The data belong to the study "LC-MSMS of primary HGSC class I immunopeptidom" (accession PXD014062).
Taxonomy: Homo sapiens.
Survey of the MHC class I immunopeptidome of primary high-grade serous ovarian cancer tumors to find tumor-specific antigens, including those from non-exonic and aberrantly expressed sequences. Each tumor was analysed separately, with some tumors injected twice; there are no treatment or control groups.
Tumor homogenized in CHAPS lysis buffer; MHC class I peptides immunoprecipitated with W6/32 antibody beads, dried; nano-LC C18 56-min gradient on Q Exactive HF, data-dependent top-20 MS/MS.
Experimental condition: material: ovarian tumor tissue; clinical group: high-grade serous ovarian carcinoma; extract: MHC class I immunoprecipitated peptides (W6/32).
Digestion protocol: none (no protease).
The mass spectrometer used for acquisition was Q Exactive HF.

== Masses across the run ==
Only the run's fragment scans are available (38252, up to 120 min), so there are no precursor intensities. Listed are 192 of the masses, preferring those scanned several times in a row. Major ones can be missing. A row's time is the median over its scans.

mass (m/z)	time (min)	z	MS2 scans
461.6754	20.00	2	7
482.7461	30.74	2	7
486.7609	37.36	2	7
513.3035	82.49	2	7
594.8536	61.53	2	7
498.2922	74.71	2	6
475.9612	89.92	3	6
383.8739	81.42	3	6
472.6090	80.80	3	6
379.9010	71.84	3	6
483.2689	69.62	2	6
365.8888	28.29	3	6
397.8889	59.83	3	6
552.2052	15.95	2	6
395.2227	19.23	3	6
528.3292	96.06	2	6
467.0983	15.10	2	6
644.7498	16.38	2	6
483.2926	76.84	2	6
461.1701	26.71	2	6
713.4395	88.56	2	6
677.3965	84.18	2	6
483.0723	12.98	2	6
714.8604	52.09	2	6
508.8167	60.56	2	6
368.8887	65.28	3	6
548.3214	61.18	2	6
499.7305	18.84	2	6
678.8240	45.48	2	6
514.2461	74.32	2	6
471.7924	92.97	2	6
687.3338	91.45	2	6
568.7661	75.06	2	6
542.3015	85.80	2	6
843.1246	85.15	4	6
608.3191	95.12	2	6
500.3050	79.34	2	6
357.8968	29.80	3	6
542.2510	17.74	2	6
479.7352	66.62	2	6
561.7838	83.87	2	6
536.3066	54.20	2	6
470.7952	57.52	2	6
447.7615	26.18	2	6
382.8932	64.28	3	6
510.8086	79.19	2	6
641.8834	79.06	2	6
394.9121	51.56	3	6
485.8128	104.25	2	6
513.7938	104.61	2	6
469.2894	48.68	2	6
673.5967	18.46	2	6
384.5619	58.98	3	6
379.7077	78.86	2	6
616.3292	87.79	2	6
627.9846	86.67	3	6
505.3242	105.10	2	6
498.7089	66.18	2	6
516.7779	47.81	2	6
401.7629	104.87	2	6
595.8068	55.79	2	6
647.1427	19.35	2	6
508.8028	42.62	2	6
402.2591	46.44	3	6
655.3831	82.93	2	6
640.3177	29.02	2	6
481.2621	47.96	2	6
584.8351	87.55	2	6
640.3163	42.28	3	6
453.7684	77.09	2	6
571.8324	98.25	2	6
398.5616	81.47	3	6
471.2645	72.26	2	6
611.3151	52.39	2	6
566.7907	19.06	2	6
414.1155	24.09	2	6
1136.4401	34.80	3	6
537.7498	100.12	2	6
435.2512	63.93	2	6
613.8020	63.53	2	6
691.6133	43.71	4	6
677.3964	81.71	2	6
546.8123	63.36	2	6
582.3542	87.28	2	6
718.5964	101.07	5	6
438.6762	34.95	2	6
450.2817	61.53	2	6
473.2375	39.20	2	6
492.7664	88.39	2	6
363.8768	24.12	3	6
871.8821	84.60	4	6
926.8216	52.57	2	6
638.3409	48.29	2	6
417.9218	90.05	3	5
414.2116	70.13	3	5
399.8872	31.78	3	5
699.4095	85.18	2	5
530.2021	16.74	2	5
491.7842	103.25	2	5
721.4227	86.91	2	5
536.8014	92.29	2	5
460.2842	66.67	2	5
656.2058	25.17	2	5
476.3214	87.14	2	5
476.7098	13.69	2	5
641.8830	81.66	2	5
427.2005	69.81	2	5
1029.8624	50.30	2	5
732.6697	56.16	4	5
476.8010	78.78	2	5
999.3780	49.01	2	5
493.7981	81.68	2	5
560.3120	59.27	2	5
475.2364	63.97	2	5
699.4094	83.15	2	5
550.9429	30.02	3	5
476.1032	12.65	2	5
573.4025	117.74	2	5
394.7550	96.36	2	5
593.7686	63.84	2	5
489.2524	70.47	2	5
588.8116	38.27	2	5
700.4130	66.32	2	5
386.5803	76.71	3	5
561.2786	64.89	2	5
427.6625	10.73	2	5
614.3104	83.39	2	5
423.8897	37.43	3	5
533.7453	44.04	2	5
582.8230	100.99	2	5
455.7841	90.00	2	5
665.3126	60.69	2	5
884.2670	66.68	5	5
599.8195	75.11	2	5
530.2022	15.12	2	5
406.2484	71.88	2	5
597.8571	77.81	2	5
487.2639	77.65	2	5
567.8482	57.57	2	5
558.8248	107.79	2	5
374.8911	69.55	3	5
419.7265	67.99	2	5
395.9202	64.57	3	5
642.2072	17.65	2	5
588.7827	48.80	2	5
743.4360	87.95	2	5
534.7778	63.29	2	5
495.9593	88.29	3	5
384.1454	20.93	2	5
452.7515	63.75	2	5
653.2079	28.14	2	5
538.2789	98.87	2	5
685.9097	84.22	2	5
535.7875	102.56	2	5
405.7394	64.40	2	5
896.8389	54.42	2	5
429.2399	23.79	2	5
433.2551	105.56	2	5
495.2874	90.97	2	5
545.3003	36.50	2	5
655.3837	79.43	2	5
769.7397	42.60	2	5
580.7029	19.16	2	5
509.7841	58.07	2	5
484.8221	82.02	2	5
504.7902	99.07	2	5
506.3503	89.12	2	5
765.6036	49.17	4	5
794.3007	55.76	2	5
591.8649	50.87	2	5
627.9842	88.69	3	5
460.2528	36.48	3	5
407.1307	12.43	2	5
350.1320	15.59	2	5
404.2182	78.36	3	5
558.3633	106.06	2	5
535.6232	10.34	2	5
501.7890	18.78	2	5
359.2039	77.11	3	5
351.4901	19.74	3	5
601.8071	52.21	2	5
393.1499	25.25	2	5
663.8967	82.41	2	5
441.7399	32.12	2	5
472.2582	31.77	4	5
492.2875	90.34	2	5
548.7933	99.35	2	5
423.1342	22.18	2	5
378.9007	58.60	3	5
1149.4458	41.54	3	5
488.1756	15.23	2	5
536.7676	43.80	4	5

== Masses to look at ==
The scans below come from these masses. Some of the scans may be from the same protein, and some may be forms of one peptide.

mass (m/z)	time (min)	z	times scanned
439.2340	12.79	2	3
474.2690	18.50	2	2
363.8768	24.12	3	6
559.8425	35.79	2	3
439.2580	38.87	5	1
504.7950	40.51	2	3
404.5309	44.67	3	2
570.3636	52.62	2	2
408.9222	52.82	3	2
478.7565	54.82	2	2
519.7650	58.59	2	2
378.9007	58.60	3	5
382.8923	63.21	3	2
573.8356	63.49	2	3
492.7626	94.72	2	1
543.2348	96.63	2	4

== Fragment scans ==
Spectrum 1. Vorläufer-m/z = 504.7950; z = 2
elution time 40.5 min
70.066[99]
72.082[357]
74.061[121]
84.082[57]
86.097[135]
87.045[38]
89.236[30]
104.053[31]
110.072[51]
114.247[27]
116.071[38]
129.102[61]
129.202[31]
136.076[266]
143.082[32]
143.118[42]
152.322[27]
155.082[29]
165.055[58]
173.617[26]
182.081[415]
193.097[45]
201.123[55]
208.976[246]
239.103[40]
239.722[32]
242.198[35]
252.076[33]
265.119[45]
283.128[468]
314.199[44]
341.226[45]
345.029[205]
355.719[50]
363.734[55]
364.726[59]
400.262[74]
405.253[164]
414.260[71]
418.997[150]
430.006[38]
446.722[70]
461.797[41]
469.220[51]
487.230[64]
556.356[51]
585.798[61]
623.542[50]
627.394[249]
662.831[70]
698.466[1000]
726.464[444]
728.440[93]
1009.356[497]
Suggested sequence: SRKLAAVTY - 75%
Source protein: Septin-7 (SEPTIN7, Q16181), if the peptide is right
Fragment ions: y(1)+ +Y at 182.08, y(2)+ +T at 283.13, b(5)+ at 556.36, b(6)+ +A at 627.39, b(6)++ at 314.20, b(7)+ +V at 726.46, b(7)++ at 363.73, b(8)++ +T at 414.26, y(2)-H2O+ at 265.12, b(8)-H2O++ at 405.25, a(7)+ at 698.47, internal-AA at 143.08, internal-VT at 201.12, Imm-V at 72.08, Imm-T at 74.06, Imm-K-NH3 at 84.08, Imm-L/I at 86.10, Imm-Y at 136.08

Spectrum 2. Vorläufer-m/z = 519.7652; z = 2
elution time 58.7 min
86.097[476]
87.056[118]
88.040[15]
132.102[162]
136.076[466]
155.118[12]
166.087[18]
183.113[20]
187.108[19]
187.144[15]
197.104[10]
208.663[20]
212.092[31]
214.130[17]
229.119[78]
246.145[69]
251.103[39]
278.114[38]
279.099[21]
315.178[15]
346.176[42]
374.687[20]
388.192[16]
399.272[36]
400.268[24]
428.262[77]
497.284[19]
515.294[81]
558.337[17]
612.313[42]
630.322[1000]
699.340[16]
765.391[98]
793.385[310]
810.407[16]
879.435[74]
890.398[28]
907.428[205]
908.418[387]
Suggested sequence: GRTLSDYNI - 99%
Source protein: Ubiquitin-ribosomal protein eL40 fusion protein (UBA52, P62987) (or a close relative)
Fragment ions: y(1)+ +I at 132.10, y(2)+ +N at 246.15, b(2)+ +GR at 214.13, b(3)+ +T at 315.18, b(4)+ +L at 428.26, b(5)+ +S at 515.29, b(6)+ +D at 630.32, b(7)+ +Y at 793.39, b(8)+ +N at 907.43, y(2)-NH3+ at 229.12, b(2)-NH3+ at 197.10, b(5)-H2O+ at 497.28, b(6)-H2O+ at 612.31, b(7)-H2O++ at 388.19, b(8)-NH3+ at 890.40, a(4)+ at 400.27, a(7)+ at 765.39, a(8)+ at 879.44, internal-DY-CO at 251.10, internal-YN at 278.11, internal-DY at 279.10, Imm-L/I at 86.10, Imm-N at 87.06, Imm-D at 88.04, Imm-Y at 136.08

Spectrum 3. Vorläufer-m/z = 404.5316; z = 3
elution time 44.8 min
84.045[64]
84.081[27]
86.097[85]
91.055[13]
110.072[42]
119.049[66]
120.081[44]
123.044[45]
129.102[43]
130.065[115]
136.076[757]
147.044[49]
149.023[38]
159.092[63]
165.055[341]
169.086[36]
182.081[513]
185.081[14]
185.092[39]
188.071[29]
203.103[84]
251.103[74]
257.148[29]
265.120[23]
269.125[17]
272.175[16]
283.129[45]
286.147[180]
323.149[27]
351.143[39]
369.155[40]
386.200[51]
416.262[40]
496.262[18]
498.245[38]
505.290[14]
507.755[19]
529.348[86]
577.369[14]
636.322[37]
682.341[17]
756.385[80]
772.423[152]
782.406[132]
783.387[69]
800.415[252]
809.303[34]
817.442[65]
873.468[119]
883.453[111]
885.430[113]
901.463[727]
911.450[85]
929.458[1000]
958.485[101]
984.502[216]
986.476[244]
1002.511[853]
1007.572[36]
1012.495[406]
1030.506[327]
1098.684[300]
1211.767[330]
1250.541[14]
Suggested sequence: ERARWTETY - 99%
Source protein: Eukaryotic translation initiation factor 3 subunit B (EIF3B, P55884)
Fragment ions: y(1)+ +Y at 182.08, y(2)+ +T at 283.13, b(4)++ at 257.15, b(6)+ +WT at 800.42, b(7)+ +E at 929.46, b(8)+ +T at 1030.51, y(2)-H2O+ at 265.12, b(2)-NH3+ at 269.13, b(4)-NH3+ at 496.26, b(5)-NH3+ at 682.34, b(6)-H2O+ at 782.41, b(6)-NH3+ at 783.39, b(7)-H2O+ at 911.45, b(8)-H2O+ at 1012.50, a(6)+ at 772.42, a(7)+ at 901.46, a(8)+ at 1002.51, Imm-E-H2O at 84.05, Imm-Y at 136.08, Imm-W at 159.09

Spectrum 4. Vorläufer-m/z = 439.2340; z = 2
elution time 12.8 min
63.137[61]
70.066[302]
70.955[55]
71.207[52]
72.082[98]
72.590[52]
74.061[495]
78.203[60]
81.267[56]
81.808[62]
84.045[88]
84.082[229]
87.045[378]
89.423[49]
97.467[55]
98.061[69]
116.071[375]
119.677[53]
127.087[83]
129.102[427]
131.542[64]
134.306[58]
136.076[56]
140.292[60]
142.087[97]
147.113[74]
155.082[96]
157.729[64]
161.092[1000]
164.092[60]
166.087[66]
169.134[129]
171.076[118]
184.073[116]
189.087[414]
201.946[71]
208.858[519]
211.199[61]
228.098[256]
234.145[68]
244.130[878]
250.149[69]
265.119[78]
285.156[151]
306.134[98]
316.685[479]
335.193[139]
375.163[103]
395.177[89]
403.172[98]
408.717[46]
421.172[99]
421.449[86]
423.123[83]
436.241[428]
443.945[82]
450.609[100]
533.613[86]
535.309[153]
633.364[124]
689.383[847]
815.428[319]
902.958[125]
Suggested sequence: TSGPVTTSK - 99%
Source protein: Huntingtin (HTT, P42858)
Fragment ions: y(1)+ +K at 147.11, y(2)+ +S at 234.15, y(3)+ +T at 335.19, y(4)+ +T at 436.24, y(5)+ +V at 535.31, y(6)++ +P at 316.69, y(7)+ +G at 689.38, b(2)+ +TS at 189.09, y(1)-H2O+ at 129.10, b(2)-H2O+ at 171.08, b(3)-H2O+ at 228.10, a(1)+ at 74.06, a(2)+ at 161.09, internal-GP-CO at 127.09, internal-GP at 155.08, Imm-P at 70.07, Imm-V at 72.08, Imm-K-NH3 at 84.08

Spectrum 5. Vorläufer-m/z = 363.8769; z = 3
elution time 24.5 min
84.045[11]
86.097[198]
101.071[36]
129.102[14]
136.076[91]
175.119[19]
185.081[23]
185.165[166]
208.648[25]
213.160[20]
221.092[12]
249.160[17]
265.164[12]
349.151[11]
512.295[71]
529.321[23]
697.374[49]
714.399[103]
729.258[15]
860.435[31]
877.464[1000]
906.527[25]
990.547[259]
Suggested sequence: IVYGQPRTR - 60%; VIYGQPRTR - 30%
More than one peptide fits the precursor and some of the fragments.
Source protein: Serine palmitoyltransferase 2 (SPTLC2, O15270), if the peptide is right
Fragment ions under the best match: y(1)+ +R at 175.12, y(4)+ +PRT at 529.32, y(4)++ at 265.16, y(6)+ +GQ at 714.40, y(7)+ +Y at 877.46, b(2)+ +IV at 213.16, y(4)-NH3+ at 512.30, y(6)-NH3+ at 697.37, y(7)-NH3+ at 860.44, a(2)+ at 185.17, internal-YG at 221.09, internal-YGQ at 349.15, Imm-Q-NH3 at 84.05, Imm-L/I at 86.10, Imm-Q at 101.07, Imm-Y at 136.08

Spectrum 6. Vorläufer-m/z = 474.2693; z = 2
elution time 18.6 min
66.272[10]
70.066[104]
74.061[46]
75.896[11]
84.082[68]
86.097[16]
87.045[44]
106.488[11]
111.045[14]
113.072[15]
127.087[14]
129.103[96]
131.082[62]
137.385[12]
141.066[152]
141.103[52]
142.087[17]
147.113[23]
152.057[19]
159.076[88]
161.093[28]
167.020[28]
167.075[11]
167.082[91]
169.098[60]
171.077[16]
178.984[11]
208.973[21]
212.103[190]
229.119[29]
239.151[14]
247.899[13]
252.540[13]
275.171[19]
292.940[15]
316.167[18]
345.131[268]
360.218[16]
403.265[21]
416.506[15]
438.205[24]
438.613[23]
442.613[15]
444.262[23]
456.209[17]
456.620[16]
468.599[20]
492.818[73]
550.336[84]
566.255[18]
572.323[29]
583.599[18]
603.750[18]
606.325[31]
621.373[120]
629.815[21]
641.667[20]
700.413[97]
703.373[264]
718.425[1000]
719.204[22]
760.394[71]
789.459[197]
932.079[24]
Suggested sequence: GTAPAFKQK - 99%
Source protein: Myosin light chain kinase, smooth muscle (MYLK, Q15746)
Fragment ions: y(1)+ +K at 147.11, y(2)+ +Q at 275.17, y(3)+ +K at 403.27, y(4)+ +F at 550.34, y(5)+ +A at 621.37, y(6)+ +P at 718.43, y(7)+ +A at 789.46, b(2)+ +GT at 159.08, y(1)-H2O+ at 129.10, b(2)-H2O+ at 141.07, b(3)-H2O+ at 212.10, a(2)+ at 131.08, internal-AP-CO at 141.10, internal-AP at 169.10, internal-PAF at 316.17, internal-PAFK at 444.26, internal-PAFKQ at 572.32, Imm-P at 70.07, Imm-T at 74.06, Imm-K-NH3 at 84.08

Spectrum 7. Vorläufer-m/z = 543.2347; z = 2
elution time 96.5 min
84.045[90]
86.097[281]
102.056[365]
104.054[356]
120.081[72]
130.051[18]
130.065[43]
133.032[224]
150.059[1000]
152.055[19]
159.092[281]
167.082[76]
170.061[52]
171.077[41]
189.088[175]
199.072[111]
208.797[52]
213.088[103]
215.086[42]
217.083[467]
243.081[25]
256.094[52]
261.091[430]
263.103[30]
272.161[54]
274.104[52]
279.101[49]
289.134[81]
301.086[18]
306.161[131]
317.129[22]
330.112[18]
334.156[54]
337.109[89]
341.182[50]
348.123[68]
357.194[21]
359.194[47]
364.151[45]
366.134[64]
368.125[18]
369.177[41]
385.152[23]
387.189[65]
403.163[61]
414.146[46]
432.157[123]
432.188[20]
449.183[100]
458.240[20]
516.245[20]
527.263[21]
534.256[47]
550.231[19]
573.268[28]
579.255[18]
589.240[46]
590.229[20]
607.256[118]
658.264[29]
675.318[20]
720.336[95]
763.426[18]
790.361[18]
Suggested sequence: WFDTGLSEM - 99%
Source protein: Alpha-crystallin B chain (CRYAB, P02511)
Fragment ions: y(1)+ +M at 150.06, y(2)+ +E at 279.10, y(3)+ +S at 366.13, b(2)+ +WF at 334.16, b(3)+ +D at 449.18, b(4)+ +T at 550.23, b(5)+ +G at 607.26, b(6)+ +L at 720.34, y(2)-H2O+ at 261.09, y(3)-H2O+ at 348.12, b(5)-H2O+ at 589.24, a(2)+ at 306.16, a(5)+ at 579.26, internal-DT-CO at 189.09, internal-DT-H2O at 199.07, internal-DT at 217.08, internal-DTG-H2O at 256.09, internal-FD at 263.10, internal-TGL at 272.16, internal-DTG at 274.10, internal-TGLS at 359.19, internal-FDT at 364.15, internal-DTGL at 387.19, Imm-E-H2O at 84.05, Imm-L/I at 86.10, Imm-E at 102.06, Imm-M at 104.05, Imm-F at 120.08, Imm-W at 159.09

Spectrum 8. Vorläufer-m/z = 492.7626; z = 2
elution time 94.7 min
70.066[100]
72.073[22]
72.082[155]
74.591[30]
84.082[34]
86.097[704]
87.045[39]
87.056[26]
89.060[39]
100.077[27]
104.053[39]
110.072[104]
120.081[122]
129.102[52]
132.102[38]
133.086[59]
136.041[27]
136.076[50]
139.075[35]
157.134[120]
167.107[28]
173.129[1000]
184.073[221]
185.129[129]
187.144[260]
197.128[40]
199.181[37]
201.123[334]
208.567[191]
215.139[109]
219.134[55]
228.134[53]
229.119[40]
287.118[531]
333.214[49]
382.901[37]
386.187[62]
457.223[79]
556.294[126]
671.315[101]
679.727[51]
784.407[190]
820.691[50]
Suggested sequence: SLLDVAVHM - 99%
Source protein: E3 SUMO-protein ligase ZBED1 (ZBED1, O96006)
Fragment ions: y(2)+ +HM at 287.12, y(3)+ +V at 386.19, y(4)+ +A at 457.22, y(4)++ at 229.12, y(5)+ +V at 556.29, y(6)+ +D at 671.32, y(7)+ +L at 784.41, b(2)+ +SL at 201.12, a(2)+ at 173.13, Imm-V at 72.08, Imm-L/I at 86.10, Imm-M at 104.05, Imm-H at 110.07

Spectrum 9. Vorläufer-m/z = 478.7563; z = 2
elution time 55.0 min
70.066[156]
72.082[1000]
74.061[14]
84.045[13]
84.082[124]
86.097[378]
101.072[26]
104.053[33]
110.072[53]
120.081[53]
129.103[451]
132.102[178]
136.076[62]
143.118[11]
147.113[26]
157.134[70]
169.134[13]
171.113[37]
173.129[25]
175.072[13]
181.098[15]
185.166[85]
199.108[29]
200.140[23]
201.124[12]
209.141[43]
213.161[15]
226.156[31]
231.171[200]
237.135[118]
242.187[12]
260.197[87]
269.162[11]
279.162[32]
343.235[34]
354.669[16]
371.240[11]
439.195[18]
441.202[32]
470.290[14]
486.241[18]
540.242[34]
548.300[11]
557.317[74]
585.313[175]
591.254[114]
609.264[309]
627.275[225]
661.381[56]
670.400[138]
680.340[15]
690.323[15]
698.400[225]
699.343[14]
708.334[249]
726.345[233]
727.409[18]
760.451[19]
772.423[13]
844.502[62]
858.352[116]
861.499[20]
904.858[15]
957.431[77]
Suggested sequence: HVSDTSVVL - 99%
Source protein: Keratin, type II cytoskeletal 4 (KRT4, P19013) (or a close relative), a common contaminant
Fragment ions: y(1)+ +L at 132.10, y(2)+ +V at 231.17, b(2)+ +HV at 237.14, b(4)+ +SD at 439.20, b(5)+ +T at 540.24, b(6)+ +S at 627.28, b(7)+ +V at 726.35, y(2)-H2O+ at 213.16, b(6)-H2O+ at 609.26, b(7)-H2O+ at 708.33, b(7)-H2O++ at 354.67, a(2)+ at 209.14, Imm-V at 72.08, Imm-T at 74.06, Imm-L/I at 86.10, Imm-H at 110.07

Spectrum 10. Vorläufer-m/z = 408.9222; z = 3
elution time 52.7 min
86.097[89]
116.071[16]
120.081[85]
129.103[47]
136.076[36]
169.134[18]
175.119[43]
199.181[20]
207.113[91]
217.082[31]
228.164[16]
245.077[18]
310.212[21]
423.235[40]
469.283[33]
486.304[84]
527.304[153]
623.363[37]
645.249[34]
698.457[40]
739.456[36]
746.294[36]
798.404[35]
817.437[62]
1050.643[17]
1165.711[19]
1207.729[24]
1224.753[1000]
Suggested sequence: RVRDIVPTLR - 90%
Source protein: 2-hydroxyacyl-CoA lyase 2 (ILVBL, A1L0T0)
Fragment ions: y(1)+ +R at 175.12, y(4)+ +PTL at 486.30, y(6)+ +IV at 698.46, b(4)+ at 527.30, b(6)+ +IV at 739.46, b(8)++ +PT at 469.28, b(9)+ +L at 1050.64, b(2)-NH3++ at 120.08, b(5)-NH3+ at 623.36, prec+ at 1224.75, internal-IVP at 310.21, Imm-L/I at 86.10

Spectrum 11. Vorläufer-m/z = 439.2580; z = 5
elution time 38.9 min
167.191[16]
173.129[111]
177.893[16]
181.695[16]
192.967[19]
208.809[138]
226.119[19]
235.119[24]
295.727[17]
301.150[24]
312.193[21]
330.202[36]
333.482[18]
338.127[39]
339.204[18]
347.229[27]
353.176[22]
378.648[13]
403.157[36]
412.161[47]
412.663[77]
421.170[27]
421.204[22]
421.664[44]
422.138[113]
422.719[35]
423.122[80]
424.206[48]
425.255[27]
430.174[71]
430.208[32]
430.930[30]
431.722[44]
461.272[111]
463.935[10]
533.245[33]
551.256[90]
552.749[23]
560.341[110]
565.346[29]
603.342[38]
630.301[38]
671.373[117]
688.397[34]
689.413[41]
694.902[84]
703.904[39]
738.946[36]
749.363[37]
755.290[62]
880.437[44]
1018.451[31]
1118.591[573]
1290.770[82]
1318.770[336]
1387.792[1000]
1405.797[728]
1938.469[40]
Suggested sequence: KKKRGSYRGGSISVQVNSIK - 90%
Source protein: Nucleolar and coiled-body phosphoprotein 1 (NOLC1, Q14978)
Fragment ions: y(3)+ +SIK at 347.23, y(4)+ +N at 461.27, y(5)+ +V at 560.34, y(6)+ +Q at 688.40, b(11)++ at 603.34, b(12)+ +I at 1318.77, b(13)+ +S at 1405.80, y(3)-NH3+ at 330.20, y(6)-NH3+ at 671.37, b(13)-H2O+ at 1387.79, a(12)+ at 1290.77, internal-VNS at 301.15

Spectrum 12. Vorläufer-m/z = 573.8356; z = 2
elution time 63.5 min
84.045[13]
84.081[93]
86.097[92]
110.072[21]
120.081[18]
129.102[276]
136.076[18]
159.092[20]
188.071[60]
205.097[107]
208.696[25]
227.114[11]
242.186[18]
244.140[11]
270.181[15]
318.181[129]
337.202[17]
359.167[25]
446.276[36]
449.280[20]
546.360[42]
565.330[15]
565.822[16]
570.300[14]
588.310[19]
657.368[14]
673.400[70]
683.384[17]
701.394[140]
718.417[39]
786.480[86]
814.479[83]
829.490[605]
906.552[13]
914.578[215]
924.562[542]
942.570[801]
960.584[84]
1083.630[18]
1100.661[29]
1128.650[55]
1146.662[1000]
Suggested sequence: SRDKTIKLW - 99%
Source protein: Small ribosomal subunit protein RACK1 (RACK1, P63244)
Fragment ions: y(1)+ +W at 205.10, y(2)+ +L at 318.18, y(3)+ +K at 446.28, b(2)+ +SR at 244.14, b(3)+ +D at 359.17, b(5)+ +KT at 588.31, b(6)+ +I at 701.39, b(7)+ +K at 829.49, b(8)+ +L at 942.57, b(2)-NH3+ at 227.11, b(5)-H2O+ at 570.30, b(6)-H2O+ at 683.38, b(8)-H2O+ at 924.56, a(6)+ at 673.40, a(8)+ at 914.58, prec+ at 1146.66, internal-IK at 242.19, Imm-K-NH3 at 84.08, Imm-L/I at 86.10, Imm-W at 159.09

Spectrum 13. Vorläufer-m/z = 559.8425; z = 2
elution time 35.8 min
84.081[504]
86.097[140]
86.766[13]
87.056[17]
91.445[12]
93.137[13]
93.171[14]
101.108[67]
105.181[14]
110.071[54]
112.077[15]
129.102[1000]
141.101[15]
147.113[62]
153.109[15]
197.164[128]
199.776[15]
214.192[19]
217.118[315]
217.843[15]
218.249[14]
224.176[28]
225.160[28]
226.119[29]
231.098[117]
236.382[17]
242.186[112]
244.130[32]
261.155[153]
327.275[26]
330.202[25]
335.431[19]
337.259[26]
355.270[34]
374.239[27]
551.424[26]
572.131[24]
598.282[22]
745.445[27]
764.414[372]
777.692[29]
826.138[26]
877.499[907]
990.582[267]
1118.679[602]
Suggested sequence: KIISTTTLNK - 99%
Source protein: Keratin, type II cytoskeletal 4 (KRT4, P19013) (or a close relative), a common contaminant
Fragment ions: y(1)+ +K at 147.11, y(2)+ +N at 261.16, y(3)+ +L at 374.24, y(7)+ at 764.41, y(8)+ +I at 877.50, y(9)+ +I at 990.58, b(2)+ +KI at 242.19, b(3)+ +I at 355.27, b(7)+ at 745.45, y(1)-H2O+ at 129.10, y(2)-NH3+ at 244.13, b(2)-H2O+ at 224.18, b(2)-NH3+ at 225.16, b(3)-H2O+ at 337.26, a(1)+ at 101.11, a(2)+ at 214.19, a(3)+ at 327.28, prec+ at 1118.68, Imm-K-NH3 at 84.08, Imm-L/I at 86.10, Imm-N at 87.06

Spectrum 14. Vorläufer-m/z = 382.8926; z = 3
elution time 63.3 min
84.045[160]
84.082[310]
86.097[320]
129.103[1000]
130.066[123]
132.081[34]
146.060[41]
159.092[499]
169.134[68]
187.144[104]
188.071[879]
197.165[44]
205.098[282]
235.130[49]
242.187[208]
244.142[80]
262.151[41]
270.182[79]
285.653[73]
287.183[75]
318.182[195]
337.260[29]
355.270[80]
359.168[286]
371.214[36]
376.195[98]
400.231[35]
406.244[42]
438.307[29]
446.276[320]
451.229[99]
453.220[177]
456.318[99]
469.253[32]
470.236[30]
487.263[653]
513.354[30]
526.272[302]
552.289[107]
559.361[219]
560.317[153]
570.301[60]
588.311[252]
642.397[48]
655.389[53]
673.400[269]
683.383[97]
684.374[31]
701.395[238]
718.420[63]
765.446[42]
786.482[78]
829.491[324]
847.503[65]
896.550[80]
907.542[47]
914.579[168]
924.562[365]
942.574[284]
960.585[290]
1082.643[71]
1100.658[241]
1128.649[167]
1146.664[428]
The same neutral mass as scan 12, in a different charge state and at about the same time. Recurring here: that scan's b(3)+, b(5)+, b(6)+, b(7)+, b(8)+, y(1)+, y(2)+ and y(3)+.
Suggested sequence: SRDKTIKLW - 99%
Source protein: Small ribosomal subunit protein RACK1 (RACK1, P63244)
Fragment ions: y(1)+ +W at 205.10, y(2)+ +L at 318.18, y(3)+ +K at 446.28, y(4)+ +I at 559.36, b(2)+ +SR at 244.14, b(3)+ +D at 359.17, b(4)+ +K at 487.26, b(5)+ +T at 588.31, b(6)+ +I at 701.40, b(7)+ +K at 829.49, b(8)+ +L at 942.57, y(5)-H2O+ at 642.40, b(4)-H2O+ at 469.25, b(4)-NH3+ at 470.24, b(4)-H2O++ at 235.13, b(5)-H2O+ at 570.30, b(5)-H2O++ at 285.65, b(6)-H2O+ at 683.38, b(6)-NH3+ at 684.37, b(7)-H2O++ at 406.24, b(8)-H2O+ at 924.56, a(5)+ at 560.32, a(6)+ at 673.40, a(8)+ at 914.58, prec+ at 1146.66, internal-IK at 242.19, internal-IKL at 355.27, internal-RDK at 400.23, internal-TIKL at 456.32, Imm-K-NH3 at 84.08, Imm-L/I at 86.10, Imm-W at 159.09

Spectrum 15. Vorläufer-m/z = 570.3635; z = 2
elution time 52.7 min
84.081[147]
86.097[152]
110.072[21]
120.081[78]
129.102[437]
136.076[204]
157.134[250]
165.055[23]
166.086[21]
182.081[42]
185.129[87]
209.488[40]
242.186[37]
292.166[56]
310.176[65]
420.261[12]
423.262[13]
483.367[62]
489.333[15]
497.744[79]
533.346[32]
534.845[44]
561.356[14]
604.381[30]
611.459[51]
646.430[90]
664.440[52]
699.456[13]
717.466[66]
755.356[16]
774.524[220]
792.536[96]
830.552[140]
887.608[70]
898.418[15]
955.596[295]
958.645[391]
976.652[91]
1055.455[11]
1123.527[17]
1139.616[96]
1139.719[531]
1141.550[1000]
Suggested sequence: ALYKKILKY - 99%
Source protein: Ras-related protein Rab-20 (RAB20, Q9NX57)
Fragment ions: y(1)+ +Y at 182.08, y(2)+ +K at 310.18, y(3)+ +L at 423.26, y(5)+ +KI at 664.44, y(6)+ +K at 792.54, y(7)+ +Y at 955.60, y(8)++ +L at 534.85, b(2)+ +AL at 185.13, b(5)+ +YKK at 604.38, b(6)+ +I at 717.47, b(7)+ +L at 830.55, b(8)+ +K at 958.65, y(2)-H2O+ at 292.17, b(6)-H2O+ at 699.46, a(2)+ at 157.13, prec-H2O++ at 561.36, prec+ at 1139.72, internal-YKK at 420.26, internal-KKIL at 483.37, internal-LYKK at 533.35, Imm-K-NH3 at 84.08, Imm-L/I at 86.10, Imm-Y at 136.08

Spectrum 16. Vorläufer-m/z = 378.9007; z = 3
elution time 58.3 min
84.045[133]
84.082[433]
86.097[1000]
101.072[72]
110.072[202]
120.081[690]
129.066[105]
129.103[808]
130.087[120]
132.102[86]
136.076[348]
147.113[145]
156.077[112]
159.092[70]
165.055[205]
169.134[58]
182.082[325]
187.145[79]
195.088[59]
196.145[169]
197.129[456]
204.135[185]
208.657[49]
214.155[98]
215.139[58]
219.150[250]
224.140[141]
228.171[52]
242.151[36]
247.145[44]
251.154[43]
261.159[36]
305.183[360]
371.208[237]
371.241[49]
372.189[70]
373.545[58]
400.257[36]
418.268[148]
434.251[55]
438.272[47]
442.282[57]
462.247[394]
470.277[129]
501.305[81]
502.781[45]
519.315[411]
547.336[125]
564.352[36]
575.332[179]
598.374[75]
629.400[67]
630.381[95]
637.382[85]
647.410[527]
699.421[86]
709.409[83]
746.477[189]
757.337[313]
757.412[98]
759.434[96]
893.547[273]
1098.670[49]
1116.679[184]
Suggested sequence: QIFVKTLTGK - 99%
Source protein: Ubiquitin-ribosomal protein eL40 fusion protein (UBA52, P62987) (or a close relative)
Fragment ions: y(1)+ +K at 147.11, y(2)+ +G at 204.14, y(3)+ +T at 305.18, y(4)+ +L at 418.27, y(5)+ +T at 519.32, y(6)+ +K at 647.41, y(7)+ +V at 746.48, y(8)+ +F at 893.55, b(2)+ +QI at 242.15, y(1)-H2O+ at 129.10, y(1)-NH3+ at 130.09, y(4)-H2O+ at 400.26, y(5)-H2O+ at 501.31, y(5)-H2O++ at 251.15, y(6)-H2O+ at 629.40, y(6)-NH3+ at 630.38, y(8)-H2O++ at 438.27, b(2)-H2O+ at 224.14, b(3)-H2O+ at 371.21, b(3)-NH3+ at 372.19, b(4)-H2O+ at 470.28, b(5)-H2O+ at 598.37, b(6)-H2O+ at 699.42, a(1)+ at 101.07, a(2)+ at 214.16, internal-TL-CO at 187.15, internal-TL-H2O at 197.13, internal-TL at 215.14, internal-FV-CO at 219.15, internal-VK at 228.17, internal-FV at 247.15, internal-IF at 261.16, Imm-Q-NH3 at 84.05, Imm-K-NH3 at 84.08, Imm-L/I at 86.10, Imm-F at 120.08

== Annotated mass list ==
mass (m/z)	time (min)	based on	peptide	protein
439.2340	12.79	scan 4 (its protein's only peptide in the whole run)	TSGPVTTSK	HTT (rests on one peptide)
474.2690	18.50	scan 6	GTAPAFKQK	MYLK
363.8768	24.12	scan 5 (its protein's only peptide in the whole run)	IVYGQPRTR (uncertain)	SPTLC2, if the peptide is right (rests on one peptide)
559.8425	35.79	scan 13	KIISTTTLNK	KRT4 (or a close relative), a contaminant
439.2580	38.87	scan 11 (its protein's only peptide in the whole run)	KKKRGSYRGGSISVQVNSIK	NOLC1 (rests on one peptide)
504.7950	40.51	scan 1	SRKLAAVTY (uncertain)	SEPTIN7, if the peptide is right
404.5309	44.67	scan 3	ERARWTETY	EIF3B
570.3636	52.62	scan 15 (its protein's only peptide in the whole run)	ALYKKILKY	RAB20 (rests on one peptide)
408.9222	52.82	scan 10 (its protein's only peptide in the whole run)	RVRDIVPTLR	ILVBL (rests on one peptide)
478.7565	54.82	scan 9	HVSDTSVVL	KRT4 (or a close relative), a contaminant
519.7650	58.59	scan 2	GRTLSDYNI	UBA52 (or a close relative)
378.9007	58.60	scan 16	QIFVKTLTGK	UBA52 (or a close relative)
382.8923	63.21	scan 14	SRDKTIKLW	RACK1
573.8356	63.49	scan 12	SRDKTIKLW	RACK1
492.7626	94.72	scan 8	SLLDVAVHM	ZBED1
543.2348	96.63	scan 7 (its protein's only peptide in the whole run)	WFDTGLSEM	CRYAB (rests on one peptide)

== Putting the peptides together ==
- Scans 2 and 16: 2 peptides of Ubiquitin-ribosomal protein eL40 fusion protein (UBA52, P62987). These scans cover residues 2-11 and 53-61 of its 128 residues. Each could also come from a close relative.
- Scans 9 and 13: 2 peptides of Keratin, type II cytoskeletal 4 (KRT4, P19013), a common contaminant. These scans cover residues 286-294 and 509-518 of its 520 residues. 1 of the peptides could also come from a close relative.